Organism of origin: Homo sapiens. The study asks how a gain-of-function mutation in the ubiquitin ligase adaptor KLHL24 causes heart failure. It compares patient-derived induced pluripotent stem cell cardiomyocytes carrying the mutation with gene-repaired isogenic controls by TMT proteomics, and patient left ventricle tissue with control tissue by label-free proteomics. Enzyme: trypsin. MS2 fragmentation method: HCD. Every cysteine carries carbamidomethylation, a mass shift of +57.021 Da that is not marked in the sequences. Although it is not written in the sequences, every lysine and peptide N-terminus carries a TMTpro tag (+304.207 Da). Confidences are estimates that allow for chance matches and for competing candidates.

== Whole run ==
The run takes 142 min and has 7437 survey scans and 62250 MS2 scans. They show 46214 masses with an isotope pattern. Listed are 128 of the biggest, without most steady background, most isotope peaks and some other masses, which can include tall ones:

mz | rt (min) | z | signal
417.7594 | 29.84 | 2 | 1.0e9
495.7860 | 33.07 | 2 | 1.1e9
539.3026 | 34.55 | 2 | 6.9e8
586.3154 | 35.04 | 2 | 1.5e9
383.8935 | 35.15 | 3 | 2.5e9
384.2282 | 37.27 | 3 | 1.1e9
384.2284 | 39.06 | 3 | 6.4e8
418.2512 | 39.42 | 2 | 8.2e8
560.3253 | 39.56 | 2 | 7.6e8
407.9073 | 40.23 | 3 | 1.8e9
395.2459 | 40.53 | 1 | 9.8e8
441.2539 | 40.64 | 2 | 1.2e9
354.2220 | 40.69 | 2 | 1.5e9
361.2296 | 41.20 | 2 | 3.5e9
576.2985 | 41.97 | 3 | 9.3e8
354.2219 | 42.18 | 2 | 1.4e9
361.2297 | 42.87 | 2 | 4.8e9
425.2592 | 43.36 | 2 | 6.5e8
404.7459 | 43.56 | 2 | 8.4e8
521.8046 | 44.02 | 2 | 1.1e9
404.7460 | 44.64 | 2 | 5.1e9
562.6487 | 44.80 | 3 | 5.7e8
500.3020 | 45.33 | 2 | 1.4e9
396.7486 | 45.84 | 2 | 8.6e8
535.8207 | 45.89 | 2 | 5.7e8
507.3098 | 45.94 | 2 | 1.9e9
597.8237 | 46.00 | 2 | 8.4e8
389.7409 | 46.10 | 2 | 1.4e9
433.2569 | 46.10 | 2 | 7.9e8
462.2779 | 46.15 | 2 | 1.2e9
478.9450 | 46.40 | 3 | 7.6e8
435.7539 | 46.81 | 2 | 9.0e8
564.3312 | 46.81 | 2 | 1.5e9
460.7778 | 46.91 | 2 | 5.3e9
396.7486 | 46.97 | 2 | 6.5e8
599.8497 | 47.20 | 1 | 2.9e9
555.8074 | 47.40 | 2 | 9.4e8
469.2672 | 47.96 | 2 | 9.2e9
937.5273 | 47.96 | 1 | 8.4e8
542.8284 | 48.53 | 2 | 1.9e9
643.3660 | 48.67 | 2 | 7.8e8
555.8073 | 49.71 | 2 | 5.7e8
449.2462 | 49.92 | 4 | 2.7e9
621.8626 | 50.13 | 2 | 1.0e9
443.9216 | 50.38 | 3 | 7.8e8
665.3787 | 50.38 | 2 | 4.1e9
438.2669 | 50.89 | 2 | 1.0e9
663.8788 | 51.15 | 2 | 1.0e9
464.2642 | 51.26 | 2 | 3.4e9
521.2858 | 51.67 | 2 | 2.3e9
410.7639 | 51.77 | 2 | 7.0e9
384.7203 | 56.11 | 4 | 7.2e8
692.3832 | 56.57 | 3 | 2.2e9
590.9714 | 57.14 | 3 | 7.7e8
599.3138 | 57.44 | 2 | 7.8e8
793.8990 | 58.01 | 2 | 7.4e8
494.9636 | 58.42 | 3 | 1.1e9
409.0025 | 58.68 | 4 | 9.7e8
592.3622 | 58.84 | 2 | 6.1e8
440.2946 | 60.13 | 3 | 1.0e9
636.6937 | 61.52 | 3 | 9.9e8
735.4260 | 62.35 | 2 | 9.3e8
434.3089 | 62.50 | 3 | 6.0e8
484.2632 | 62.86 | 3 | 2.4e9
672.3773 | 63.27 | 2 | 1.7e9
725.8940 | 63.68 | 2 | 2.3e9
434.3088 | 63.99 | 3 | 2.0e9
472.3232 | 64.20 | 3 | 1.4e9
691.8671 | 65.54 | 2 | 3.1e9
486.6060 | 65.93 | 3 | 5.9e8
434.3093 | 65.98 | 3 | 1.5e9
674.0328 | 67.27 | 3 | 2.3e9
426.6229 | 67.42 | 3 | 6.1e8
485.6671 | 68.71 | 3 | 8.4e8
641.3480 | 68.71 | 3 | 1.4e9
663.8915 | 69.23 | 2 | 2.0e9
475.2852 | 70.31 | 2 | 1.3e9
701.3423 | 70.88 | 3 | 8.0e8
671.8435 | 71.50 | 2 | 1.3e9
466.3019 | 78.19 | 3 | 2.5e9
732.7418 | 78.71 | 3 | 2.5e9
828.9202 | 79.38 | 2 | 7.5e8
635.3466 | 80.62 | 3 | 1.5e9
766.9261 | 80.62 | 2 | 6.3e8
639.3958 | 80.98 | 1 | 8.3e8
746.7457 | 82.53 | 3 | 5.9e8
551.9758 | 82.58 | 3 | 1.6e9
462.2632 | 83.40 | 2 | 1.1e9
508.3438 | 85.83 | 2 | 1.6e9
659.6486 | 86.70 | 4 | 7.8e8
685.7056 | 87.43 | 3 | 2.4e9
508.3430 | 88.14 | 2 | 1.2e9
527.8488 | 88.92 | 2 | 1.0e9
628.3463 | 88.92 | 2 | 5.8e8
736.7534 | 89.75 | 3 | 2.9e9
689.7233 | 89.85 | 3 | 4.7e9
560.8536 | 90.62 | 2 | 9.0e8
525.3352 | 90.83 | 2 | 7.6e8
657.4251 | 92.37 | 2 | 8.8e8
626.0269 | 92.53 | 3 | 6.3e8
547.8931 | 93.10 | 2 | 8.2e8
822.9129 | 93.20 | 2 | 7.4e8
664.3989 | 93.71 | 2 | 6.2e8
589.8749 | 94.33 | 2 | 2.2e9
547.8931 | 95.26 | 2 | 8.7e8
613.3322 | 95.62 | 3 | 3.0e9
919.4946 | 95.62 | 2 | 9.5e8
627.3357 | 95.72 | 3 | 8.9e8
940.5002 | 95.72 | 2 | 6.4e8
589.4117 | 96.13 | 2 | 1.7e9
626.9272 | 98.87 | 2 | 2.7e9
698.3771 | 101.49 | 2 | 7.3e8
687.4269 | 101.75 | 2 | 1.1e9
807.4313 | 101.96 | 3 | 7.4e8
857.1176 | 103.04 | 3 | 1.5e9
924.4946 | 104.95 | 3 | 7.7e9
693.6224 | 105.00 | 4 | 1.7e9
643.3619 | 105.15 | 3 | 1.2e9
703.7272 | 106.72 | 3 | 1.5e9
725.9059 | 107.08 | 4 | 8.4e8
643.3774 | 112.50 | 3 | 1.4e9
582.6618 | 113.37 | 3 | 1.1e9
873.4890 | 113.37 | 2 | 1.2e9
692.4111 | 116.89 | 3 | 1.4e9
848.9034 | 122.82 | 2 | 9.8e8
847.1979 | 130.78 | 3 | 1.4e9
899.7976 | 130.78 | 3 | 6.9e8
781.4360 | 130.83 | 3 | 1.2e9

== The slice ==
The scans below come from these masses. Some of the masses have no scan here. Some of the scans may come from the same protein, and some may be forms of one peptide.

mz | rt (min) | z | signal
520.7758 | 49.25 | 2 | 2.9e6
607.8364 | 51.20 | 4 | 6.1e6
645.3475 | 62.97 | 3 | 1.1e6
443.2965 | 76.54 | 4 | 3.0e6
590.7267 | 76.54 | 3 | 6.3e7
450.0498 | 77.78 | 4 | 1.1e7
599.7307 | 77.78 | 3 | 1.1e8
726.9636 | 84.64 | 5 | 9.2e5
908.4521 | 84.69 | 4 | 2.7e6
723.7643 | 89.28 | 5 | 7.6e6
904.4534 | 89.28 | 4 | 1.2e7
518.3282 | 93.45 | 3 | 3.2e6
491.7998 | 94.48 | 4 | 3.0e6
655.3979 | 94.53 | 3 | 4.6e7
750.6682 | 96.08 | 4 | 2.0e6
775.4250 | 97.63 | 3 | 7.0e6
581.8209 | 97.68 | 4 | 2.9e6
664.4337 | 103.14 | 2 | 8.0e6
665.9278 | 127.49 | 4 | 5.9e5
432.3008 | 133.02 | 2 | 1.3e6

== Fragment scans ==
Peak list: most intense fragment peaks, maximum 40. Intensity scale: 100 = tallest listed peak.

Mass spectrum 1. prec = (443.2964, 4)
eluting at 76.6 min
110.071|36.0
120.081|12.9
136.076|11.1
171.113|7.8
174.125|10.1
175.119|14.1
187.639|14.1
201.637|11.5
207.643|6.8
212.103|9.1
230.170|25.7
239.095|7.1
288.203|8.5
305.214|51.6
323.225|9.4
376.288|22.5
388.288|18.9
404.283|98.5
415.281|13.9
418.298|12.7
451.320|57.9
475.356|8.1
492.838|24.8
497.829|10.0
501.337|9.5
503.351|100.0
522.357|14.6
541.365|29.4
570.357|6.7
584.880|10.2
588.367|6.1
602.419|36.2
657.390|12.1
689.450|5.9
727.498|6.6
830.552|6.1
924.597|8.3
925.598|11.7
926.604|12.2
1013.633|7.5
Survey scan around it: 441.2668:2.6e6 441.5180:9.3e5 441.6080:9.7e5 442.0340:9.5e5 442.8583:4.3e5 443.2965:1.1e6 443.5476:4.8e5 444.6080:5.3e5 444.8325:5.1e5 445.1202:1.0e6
Best candidate: VVVSPTKK, very strong, 99%
Source protein: Nucleolin (NCL, P19338)
Peak assignments: tag ion (305.214) | a(1) (376.288) | b(1) (404.283) | y(1) (451.320) | a(2) (475.356) | y(3)(2+) (492.838) | b(2) (503.351) | y(4)(2+) (541.365) | y(5)(2+) (584.880) | b(3) (602.419) | b(4) (689.450)

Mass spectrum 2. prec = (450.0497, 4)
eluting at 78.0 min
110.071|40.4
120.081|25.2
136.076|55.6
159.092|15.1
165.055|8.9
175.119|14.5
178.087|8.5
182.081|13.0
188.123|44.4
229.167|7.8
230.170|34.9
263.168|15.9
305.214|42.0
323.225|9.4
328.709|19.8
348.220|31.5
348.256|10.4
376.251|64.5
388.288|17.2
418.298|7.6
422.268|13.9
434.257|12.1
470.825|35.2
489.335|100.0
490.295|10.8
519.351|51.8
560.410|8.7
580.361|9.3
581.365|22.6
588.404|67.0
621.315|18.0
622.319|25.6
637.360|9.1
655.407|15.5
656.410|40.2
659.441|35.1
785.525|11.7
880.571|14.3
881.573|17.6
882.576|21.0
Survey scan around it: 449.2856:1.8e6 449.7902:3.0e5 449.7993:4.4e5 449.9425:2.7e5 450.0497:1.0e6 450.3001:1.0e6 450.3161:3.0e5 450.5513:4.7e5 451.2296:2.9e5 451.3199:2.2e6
Best candidate: ALVATPGKK, very strong, 99%
Source protein: Nucleolin (NCL, P19338)
Peak assignments: tag ion (305.214) | a(1) (348.256) | b(1) (376.251) | y(3)(2+) (470.825) | b(2) (489.335) | y(4)(2+) (519.351) | a(3) (560.410) | b(3) (588.404) | b(4) (659.441)

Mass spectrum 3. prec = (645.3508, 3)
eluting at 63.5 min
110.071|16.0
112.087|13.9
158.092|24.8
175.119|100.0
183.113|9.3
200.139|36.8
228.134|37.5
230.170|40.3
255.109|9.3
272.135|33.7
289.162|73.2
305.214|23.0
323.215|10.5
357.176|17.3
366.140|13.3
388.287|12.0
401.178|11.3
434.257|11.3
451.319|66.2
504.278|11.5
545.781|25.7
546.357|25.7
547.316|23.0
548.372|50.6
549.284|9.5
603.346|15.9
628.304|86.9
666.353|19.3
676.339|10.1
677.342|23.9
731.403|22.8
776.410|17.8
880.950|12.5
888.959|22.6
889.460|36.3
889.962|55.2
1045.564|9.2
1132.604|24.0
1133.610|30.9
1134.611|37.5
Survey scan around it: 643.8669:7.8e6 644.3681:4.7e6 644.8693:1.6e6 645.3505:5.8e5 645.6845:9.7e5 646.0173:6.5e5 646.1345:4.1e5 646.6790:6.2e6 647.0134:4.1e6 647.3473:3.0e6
Best candidate: RANENSNIQVLSER, strong, 90%
Source protein: Pre-mRNA 3'-end-processing factor FIP1 (FIP1L1, Q6UN15)
Peak assignments: immonium R-NH3 (112.087) | y(1)-NH3 (158.092) | y(1) (175.119) | tag ion (305.214) | y(4) (504.278) | b(7)(2+) (545.781) | y(5) (603.346) | b(9)(2+) (666.353) | y(6) (731.403) | y(9) (1045.564)

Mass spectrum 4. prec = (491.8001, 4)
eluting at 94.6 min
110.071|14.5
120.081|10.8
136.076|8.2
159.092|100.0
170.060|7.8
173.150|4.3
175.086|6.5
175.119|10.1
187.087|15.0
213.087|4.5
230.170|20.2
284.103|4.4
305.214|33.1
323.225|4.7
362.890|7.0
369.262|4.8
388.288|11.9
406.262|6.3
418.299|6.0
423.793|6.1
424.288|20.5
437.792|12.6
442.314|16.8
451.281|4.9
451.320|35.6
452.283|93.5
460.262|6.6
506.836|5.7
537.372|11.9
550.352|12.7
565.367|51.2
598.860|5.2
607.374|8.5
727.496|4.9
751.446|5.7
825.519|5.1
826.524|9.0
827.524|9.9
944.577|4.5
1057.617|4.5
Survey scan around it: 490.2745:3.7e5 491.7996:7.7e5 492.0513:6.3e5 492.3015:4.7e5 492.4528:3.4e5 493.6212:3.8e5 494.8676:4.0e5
Best candidate: FIWNSEKK, very strong, 99%
Source protein: Sodium/potassium-transporting ATPase subunit beta-1 (ATP1B1, P05026)
Peak assignments: immonium F (120.081) | immonium W (159.092) | tag ion (305.214) | a(1) (424.288) | y(2)(2+) (442.314) | y(1) (451.320) | b(1) (452.283) | y(3)(2+) (506.836) | a(2) (537.372) | y(4)(2+) (550.352) | b(2) (565.367) | y(5)-NH3(2+) (598.860) | y(5)(2+) (607.374) | b(3) (751.446)

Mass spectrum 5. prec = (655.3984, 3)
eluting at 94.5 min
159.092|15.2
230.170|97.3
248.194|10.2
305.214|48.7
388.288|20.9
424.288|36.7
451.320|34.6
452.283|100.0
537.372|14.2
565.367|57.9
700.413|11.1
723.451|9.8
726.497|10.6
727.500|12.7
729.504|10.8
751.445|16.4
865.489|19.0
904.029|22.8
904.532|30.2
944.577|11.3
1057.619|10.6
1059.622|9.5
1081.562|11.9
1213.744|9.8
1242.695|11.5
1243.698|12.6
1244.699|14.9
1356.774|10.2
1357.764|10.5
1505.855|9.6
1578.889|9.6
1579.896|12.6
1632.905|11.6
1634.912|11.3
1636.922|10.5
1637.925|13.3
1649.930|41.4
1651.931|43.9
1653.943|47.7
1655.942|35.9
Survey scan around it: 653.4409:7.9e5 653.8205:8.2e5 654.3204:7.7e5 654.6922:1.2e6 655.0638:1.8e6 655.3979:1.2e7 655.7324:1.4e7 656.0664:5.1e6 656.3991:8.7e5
Same neutral mass as scan 4, at another charge and at about the same time. Shared peaks include that scan's b(1), b(2), b(3) and y(1).
Best candidate: FIWNSEKK, very strong, 99%
Source protein: Sodium/potassium-transporting ATPase subunit beta-1 (ATP1B1, P05026)
Peak assignments: immonium W (159.092) | tag ion (305.214) | a(1) (424.288) | y(1) (451.320) | b(1) (452.283) | a(2) (537.372) | b(2) (565.367) | y(6)(2+) (700.413) | a(3) (723.451) | b(3) (751.445) | b(4) (865.489) | b(6) (1081.562) | y(5) (1213.744)

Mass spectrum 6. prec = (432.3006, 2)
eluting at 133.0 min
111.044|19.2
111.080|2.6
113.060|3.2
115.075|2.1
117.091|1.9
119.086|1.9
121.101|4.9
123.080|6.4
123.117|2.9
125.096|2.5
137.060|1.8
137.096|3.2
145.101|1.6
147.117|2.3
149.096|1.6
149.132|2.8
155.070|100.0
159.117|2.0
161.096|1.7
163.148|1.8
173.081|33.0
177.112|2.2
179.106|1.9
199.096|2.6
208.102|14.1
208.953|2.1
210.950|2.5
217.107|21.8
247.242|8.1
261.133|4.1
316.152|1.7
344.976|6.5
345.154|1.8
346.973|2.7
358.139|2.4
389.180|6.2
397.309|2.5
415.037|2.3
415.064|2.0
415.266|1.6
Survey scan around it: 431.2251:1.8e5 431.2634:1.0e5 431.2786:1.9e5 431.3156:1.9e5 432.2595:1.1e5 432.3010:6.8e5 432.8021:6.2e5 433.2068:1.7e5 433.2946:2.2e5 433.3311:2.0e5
Best candidate: no peptide assigned

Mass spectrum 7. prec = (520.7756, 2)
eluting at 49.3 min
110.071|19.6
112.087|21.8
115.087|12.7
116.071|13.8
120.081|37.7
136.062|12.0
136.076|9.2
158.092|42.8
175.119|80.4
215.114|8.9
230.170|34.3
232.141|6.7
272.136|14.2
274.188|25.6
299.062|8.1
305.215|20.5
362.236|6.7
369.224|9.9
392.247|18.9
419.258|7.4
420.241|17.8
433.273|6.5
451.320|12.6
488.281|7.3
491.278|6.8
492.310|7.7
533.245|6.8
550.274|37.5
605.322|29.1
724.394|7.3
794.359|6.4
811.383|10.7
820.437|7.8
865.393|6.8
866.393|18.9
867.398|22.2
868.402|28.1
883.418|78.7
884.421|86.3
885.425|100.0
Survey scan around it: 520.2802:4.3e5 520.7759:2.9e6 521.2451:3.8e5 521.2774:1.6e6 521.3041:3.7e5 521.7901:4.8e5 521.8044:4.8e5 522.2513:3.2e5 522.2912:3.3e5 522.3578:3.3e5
Best candidate: GEGGFGGR, very strong, 99%
Source protein: Nucleolin (NCL, P19338)
Peak assignments: immonium R-NH3 (112.087) | immonium F (120.081) | y(1)-NH3 (158.092) | y(1) (175.119) | y(2)-NH3 (215.114) | y(2) (232.141) | y(3)-NH3 (272.136) | tag ion (305.215) | b(1) (362.236) | b(2) (491.278) | y(6)-NH3 (533.245) | y(6) (550.274) | b(4) (605.322)

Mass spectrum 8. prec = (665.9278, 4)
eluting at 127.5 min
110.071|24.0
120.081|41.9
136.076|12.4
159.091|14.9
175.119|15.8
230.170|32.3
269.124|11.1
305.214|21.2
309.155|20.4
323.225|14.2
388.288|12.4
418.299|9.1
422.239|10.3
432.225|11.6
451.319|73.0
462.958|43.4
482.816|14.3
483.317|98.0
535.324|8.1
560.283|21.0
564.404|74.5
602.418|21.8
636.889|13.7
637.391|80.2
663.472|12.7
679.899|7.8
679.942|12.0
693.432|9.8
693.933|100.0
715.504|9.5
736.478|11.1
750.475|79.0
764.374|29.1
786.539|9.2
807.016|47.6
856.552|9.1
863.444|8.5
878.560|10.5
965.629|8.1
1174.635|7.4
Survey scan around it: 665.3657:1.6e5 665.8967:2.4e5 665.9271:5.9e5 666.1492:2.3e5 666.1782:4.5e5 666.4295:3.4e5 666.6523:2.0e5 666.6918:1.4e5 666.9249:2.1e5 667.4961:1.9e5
Best candidate: DLKPPNLLLVAGGTVLK, very strong, 99%
Source protein: Mitogen-activated protein kinase kinase kinase 7 (MAP3K7, O43318)
Peak assignments: tag ion (305.214) | int(PPN) (309.155) | int(PPNL) (422.239) | y(1) (451.319) | b(3)(2+) (483.317) | int(PPNLL) (535.324) | y(2) (564.404) | b(6)(2+) (637.391) | y(3) (663.472) | b(7)(2+) (693.933) | b(8)(2+) (750.475) | b(9)(2+) (807.016) | b(10)(2+) (856.552) | y(6) (878.560) | b(3) (965.629)

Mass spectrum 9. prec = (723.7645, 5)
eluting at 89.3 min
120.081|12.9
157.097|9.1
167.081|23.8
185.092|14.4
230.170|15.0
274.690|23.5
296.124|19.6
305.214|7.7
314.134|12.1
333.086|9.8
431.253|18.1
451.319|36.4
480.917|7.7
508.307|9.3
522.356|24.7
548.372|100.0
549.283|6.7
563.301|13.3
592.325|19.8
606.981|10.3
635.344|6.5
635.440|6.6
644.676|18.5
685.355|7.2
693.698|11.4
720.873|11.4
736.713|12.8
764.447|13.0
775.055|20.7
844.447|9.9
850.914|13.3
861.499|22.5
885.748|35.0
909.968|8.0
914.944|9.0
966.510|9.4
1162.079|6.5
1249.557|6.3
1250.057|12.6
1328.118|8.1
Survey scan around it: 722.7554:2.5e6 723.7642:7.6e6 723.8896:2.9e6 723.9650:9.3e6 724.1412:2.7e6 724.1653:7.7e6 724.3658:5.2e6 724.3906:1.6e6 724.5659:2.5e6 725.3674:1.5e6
Best candidate: YKDSAQRDDMIFEDCGDVPSEPK, very strong, 99%
Source protein: Sodium/potassium-transporting ATPase subunit beta-1 (ATP1B1, P05026)
Peak assignments: immonium F (120.081) | int(PS-CO) (157.097) | int(PS-H2O) (167.081) | int(PS) (185.092) | y(2)(2+) (274.690) | int(PSE-H2O) (296.124) | tag ion (305.214) | int(PSE) (314.134) | int(DCG) (333.086) | y(5)(2+) (431.253) | y(1) (451.319) | b(3)(2+) (508.307) | y(2) (548.372) | b(9)(3+) (563.301) | b(10)(3+) (606.981) | b(11)(3+) (644.676) | b(12)(3+) (693.698) | b(13)(3+) (736.713) | y(4) (764.447) | b(14)(3+) (775.055) | b(9)(2+) (844.447) | y(5) (861.499) | b(17)(3+) (885.748) | b(10)(2+) (909.968) | b(11)(2+) (966.510) | b(14)(2+) (1162.079) | b(17)(2+) (1328.118)

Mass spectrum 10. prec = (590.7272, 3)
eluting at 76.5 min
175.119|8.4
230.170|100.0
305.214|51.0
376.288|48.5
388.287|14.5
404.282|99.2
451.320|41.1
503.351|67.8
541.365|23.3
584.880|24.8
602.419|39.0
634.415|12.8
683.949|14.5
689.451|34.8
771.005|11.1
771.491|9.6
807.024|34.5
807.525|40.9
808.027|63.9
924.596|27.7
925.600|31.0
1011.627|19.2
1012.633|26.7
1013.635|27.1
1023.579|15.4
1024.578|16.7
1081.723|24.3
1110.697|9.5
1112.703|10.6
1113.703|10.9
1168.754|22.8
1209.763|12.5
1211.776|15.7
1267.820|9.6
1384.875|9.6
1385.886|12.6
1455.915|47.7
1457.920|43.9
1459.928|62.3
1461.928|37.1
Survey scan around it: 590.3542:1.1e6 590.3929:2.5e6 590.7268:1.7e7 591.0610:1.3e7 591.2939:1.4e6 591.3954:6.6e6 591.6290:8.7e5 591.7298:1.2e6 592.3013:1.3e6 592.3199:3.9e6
Same neutral mass as scan 1, at another charge and at about the same time. Recurring here: scan 1's b(1), b(2), b(3), b(4), y(1), y(4)(2+) and y(5)(2+).
Best candidate: VVVSPTKK, very strong, 99%
Source protein: Nucleolin (NCL, P19338)
Peak assignments: tag ion (305.214) | a(1) (376.288) | b(1) (404.282) | y(1) (451.320) | b(2) (503.351) | y(4)(2+) (541.365) | y(5)(2+) (584.880) | b(3) (602.419) | y(6)(2+) (634.415) | y(7)(2+) (683.949) | b(4) (689.451) | y(4) (1081.723) | y(5) (1168.754) | y(6) (1267.820)

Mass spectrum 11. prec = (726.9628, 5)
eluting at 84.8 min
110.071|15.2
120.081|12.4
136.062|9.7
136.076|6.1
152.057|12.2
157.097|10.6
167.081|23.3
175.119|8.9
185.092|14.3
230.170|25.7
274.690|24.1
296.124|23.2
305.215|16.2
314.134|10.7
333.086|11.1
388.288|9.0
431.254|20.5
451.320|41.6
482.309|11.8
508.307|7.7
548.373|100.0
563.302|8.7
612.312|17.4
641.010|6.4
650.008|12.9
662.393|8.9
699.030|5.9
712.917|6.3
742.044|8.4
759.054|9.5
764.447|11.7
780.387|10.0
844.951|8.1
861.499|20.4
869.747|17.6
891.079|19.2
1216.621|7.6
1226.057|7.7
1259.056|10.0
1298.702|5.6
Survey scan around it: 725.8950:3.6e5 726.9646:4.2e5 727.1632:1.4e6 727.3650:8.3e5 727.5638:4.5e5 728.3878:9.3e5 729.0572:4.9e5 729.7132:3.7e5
Relative to scan 9, the neutral mass is about 15.99 Da heavier. Shared peaks include scan 9's b(3)(2+), b(9)(3+), y(1), y(2), y(2)(2+), y(4), y(5) and y(5)(2+). Shifted by that mass, divided by the ion's charge: scan 9's b(10)(3+) to 612.312, b(11)(3+) to 650.008, b(12)(3+) to 699.030, b(13)(3+) to 742.044, b(14)(3+) to 780.387.
Best candidate: YKDSAQRDDM(+15.99)IFEDCGDVPSEPK, very strong, 99%
Source protein: Sodium/potassium-transporting ATPase subunit beta-1 (ATP1B1, P05026)
Peak assignments: immonium F (120.081) | immonium Y (136.076) | int(PS-CO) (157.097) | int(PS-H2O) (167.081) | int(PS) (185.092) | y(2)(2+) (274.690) | int(PSE-H2O) (296.124) | tag ion (305.215) | int(PSE) (314.134) | int(DCG) (333.086) | y(5)(2+) (431.254) | y(1) (451.320) | b(3)(2+) (508.307) | y(2) (548.373) | b(9)(3+) (563.302) | b(10)(3+) (612.312) | b(11)(3+) (650.008) | b(12)(3+) (699.030) | b(13)(3+) (742.044) | y(4) (764.447) | b(14)(3+) (780.387) | y(5) (861.499) | b(17)(3+) (891.079)

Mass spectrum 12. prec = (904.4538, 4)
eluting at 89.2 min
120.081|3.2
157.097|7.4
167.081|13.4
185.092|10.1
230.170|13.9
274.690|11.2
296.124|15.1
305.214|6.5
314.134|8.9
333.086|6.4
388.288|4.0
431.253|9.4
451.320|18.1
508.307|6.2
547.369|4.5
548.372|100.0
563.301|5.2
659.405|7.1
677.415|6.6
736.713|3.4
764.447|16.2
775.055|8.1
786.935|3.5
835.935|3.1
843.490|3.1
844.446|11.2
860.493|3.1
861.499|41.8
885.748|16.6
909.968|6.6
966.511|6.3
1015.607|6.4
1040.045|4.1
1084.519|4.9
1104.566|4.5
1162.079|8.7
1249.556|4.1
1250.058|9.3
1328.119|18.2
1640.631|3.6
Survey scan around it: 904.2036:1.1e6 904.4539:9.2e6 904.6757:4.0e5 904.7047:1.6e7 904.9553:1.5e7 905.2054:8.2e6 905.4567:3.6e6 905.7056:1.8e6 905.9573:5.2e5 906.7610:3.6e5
Same neutral mass as scan 9, in a different charge state and at about the same time. Shared peaks include that scan's b(17)(2+), b(17)(3+), y(1), y(2), y(2)(2+), y(4), y(5) and y(5)(2+).
Best candidate: YKDSAQRDDMIFEDCGDVPSEPK, very strong, 99%
Source protein: Sodium/potassium-transporting ATPase subunit beta-1 (ATP1B1, P05026)
Peak assignments: immonium F (120.081) | int(PS-CO) (157.097) | int(PS-H2O) (167.081) | int(PS) (185.092) | y(2)(2+) (274.690) | int(PSE-H2O) (296.124) | tag ion (305.214) | int(PSE) (314.134) | int(DCG) (333.086) | y(5)(2+) (431.253) | y(1) (451.320) | b(3)(2+) (508.307) | y(2) (548.372) | b(9)(3+) (563.301) | y(3)-H2O (659.405) | y(3) (677.415) | b(13)(3+) (736.713) | y(4) (764.447) | b(14)(3+) (775.055) | b(8)(2+) (786.935) | b(9)-NH3(2+) (835.935) | y(5)-H2O (843.490) | b(9)(2+) (844.446) | y(5) (861.499) | b(17)(3+) (885.748) | b(10)(2+) (909.968) | b(11)(2+) (966.511) | b(3) (1015.607) | b(12)(2+) (1040.045) | b(13)(2+) (1104.566) | b(14)(2+) (1162.079) | b(17)(2+) (1328.119)

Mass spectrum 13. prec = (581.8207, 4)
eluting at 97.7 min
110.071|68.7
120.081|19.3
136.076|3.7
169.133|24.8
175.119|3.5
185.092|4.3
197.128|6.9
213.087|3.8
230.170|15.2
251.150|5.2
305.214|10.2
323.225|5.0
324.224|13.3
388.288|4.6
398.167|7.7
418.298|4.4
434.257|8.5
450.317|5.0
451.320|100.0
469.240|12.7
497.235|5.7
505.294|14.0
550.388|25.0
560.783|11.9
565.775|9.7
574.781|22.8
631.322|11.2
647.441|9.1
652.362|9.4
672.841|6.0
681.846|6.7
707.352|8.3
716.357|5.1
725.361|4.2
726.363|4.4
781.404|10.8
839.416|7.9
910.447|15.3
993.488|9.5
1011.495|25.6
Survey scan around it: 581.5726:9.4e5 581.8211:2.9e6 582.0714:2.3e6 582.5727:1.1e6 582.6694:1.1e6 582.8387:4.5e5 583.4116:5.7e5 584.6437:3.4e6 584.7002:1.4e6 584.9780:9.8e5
Best candidate: EAFEETHLTSLDPVK, very strong, 99%
Source protein: Pyridoxine-5'-phosphate oxidase (PNPO, Q9NVS9)
Peak assignments: immonium H (110.071) | immonium F (120.081) | int(PV-CO) (169.133) | int(DP-CO) (185.092) | int(PV) (197.128) | int(DP) (213.087) | int(HL) (251.150) | tag ion (305.214) | y(3)(2+) (324.224) | b(1) (434.257) | y(1) (451.320) | b(2) (505.294) | y(2) (550.388) | b(7)-H2O(2+) (565.775) | b(7)(2+) (574.781) | b(8)(2+) (631.322) | y(3) (647.441) | b(3) (652.362) | b(9)-H2O(2+) (672.841) | b(9)(2+) (681.846) | b(10)-H2O(2+) (716.357) | b(10)(2+) (725.361) | b(4) (781.404) | b(12)(2+) (839.416) | b(5) (910.447) | b(6)-H2O (993.488) | b(6) (1011.495)

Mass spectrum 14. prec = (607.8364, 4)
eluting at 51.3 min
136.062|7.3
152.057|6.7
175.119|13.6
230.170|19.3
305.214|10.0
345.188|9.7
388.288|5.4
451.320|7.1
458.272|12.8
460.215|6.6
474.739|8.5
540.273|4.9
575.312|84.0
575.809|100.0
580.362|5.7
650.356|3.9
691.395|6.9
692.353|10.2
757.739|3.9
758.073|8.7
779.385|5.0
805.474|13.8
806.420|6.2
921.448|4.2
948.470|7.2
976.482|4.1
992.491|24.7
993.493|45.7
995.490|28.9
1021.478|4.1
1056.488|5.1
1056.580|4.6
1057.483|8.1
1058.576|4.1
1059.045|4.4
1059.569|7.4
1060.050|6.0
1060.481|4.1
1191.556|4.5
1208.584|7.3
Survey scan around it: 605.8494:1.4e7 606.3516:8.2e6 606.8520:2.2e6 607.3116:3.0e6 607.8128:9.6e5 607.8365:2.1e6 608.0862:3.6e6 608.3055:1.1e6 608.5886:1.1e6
Best candidate: RNEEDENKPQEK, strong, 90%
Source protein: Uncharacterized protein KIAA0513 (KIAA0513, O60268)
Peak assignments: tag ion (305.214) | y(1) (451.320) | b(5)(2+) (474.739) | y(2) (580.362) | y(3)-NH3 (691.395) | y(4) (805.474) | b(5) (948.470) | b(6)-NH3 (1060.481) | b(7) (1191.556)

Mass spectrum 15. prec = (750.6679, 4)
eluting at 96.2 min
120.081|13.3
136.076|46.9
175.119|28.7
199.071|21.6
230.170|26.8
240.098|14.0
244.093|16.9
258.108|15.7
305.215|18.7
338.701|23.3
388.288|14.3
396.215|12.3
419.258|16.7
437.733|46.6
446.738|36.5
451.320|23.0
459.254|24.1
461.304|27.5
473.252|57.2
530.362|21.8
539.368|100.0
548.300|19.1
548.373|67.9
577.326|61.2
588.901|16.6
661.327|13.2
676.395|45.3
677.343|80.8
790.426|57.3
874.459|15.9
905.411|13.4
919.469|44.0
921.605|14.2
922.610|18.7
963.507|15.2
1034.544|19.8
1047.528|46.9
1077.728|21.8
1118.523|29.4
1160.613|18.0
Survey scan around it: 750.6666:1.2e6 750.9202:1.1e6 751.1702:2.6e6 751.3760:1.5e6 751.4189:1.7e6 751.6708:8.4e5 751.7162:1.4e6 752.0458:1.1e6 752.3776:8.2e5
Best candidate: NEELEQLYQDQEVPKPK, very strong, 99%
Source protein: Pyridoxine-5'-phosphate oxidase (PNPO, Q9NVS9)
Peak assignments: immonium Y (136.076) | int(EQ-H2O) (240.098) | int(QD) (244.093) | int(EQ) (258.108) | tag ion (305.215) | b(1) (419.258) | y(1) (451.320) | y(2)-H2O (530.362) | y(4)(2+) (539.368) | b(2) (548.300) | y(2) (548.373) | y(5)(2+) (588.901) | b(3) (677.343) | b(4) (790.426) | b(5) (919.469) | b(6) (1047.528) | y(4) (1077.728) | b(7) (1160.613)

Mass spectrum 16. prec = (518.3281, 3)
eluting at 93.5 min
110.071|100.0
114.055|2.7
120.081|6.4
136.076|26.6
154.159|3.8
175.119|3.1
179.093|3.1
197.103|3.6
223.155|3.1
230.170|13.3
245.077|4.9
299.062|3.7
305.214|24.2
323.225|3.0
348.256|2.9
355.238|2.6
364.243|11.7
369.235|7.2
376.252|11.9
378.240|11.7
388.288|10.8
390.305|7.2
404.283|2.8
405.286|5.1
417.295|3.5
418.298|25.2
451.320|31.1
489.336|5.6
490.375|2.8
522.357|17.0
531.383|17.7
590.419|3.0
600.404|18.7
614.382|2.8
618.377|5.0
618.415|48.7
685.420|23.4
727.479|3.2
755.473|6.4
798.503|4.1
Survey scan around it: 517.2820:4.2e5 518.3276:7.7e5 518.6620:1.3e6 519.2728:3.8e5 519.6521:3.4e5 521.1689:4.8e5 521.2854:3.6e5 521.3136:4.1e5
Best candidate: ILSHIYAK, very strong, 99%
Source protein: Phosphorylase b kinase regulatory subunit alpha, liver isoform (PHKA2, P46019)
Peak assignments: immonium H (110.071) | immonium Y (136.076) | tag ion (305.214) | b(4)-H2O(2+) (369.235) | b(4)(2+) (378.240) | a(1) (390.305) | b(1) (418.298) | y(1) (451.320) | y(2) (522.357) | b(2) (531.383) | a(3) (590.419) | b(3)-H2O (600.404) | b(3) (618.415) | y(3) (685.420) | a(4) (727.479) | b(4) (755.473) | y(4) (798.503)

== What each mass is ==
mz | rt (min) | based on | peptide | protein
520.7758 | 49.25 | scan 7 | GEGGFGGR | NCL
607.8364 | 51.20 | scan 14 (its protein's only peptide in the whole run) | RNEEDENKPQEK | KIAA0513 (rests on one peptide)
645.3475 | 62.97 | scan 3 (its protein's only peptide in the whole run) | RANENSNIQVLSER | FIP1L1 (rests on one peptide)
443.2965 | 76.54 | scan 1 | VVVSPTKK | NCL
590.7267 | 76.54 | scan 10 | VVVSPTKK | NCL
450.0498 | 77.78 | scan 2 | ALVATPGKK | NCL
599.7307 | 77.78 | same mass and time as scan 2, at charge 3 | ALVATPGKK | NCL
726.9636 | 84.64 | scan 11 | YKDSAQRDDM(+15.99)IFEDCGDVPSEPK | ATP1B1
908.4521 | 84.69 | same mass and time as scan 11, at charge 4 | YKDSAQRDDM(+15.99)IFEDCGDVPSEPK | ATP1B1
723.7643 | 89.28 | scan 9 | YKDSAQRDDMIFEDCGDVPSEPK | ATP1B1
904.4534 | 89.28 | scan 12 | YKDSAQRDDMIFEDCGDVPSEPK | ATP1B1
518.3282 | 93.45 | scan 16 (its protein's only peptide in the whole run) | ILSHIYAK | PHKA2 (rests on one peptide)
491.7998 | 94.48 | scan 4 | FIWNSEKK | ATP1B1
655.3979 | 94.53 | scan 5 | FIWNSEKK | ATP1B1
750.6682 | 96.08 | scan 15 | NEELEQLYQDQEVPKPK | PNPO
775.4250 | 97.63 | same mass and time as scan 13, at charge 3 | EAFEETHLTSLDPVK | PNPO
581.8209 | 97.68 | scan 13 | EAFEETHLTSLDPVK | PNPO
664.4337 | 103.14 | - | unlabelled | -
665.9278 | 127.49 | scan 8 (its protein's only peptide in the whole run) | DLKPPNLLLVAGGTVLK | MAP3K7 (rests on one peptide)
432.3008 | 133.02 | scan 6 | unlabelled | -

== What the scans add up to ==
- Scans 1, 2, 7 and 10: 3 peptides of Nucleolin (NCL, P19338). These scans cover residues 64-71, 117-125 and 649-656 of its 710 residues.
- Scans 4, 5, 9, 11 and 12: 2 peptides of Sodium/potassium-transporting ATPase subunit beta-1 (ATP1B1, P05026). These scans cover residues 15-22 and 112-134 of its 303 residues.
- Scans 13 and 15: 2 peptides of Pyridoxine-5'-phosphate oxidase (PNPO, Q9NVS9). These scans cover residues 46-60 and 188-204 of its 261 residues.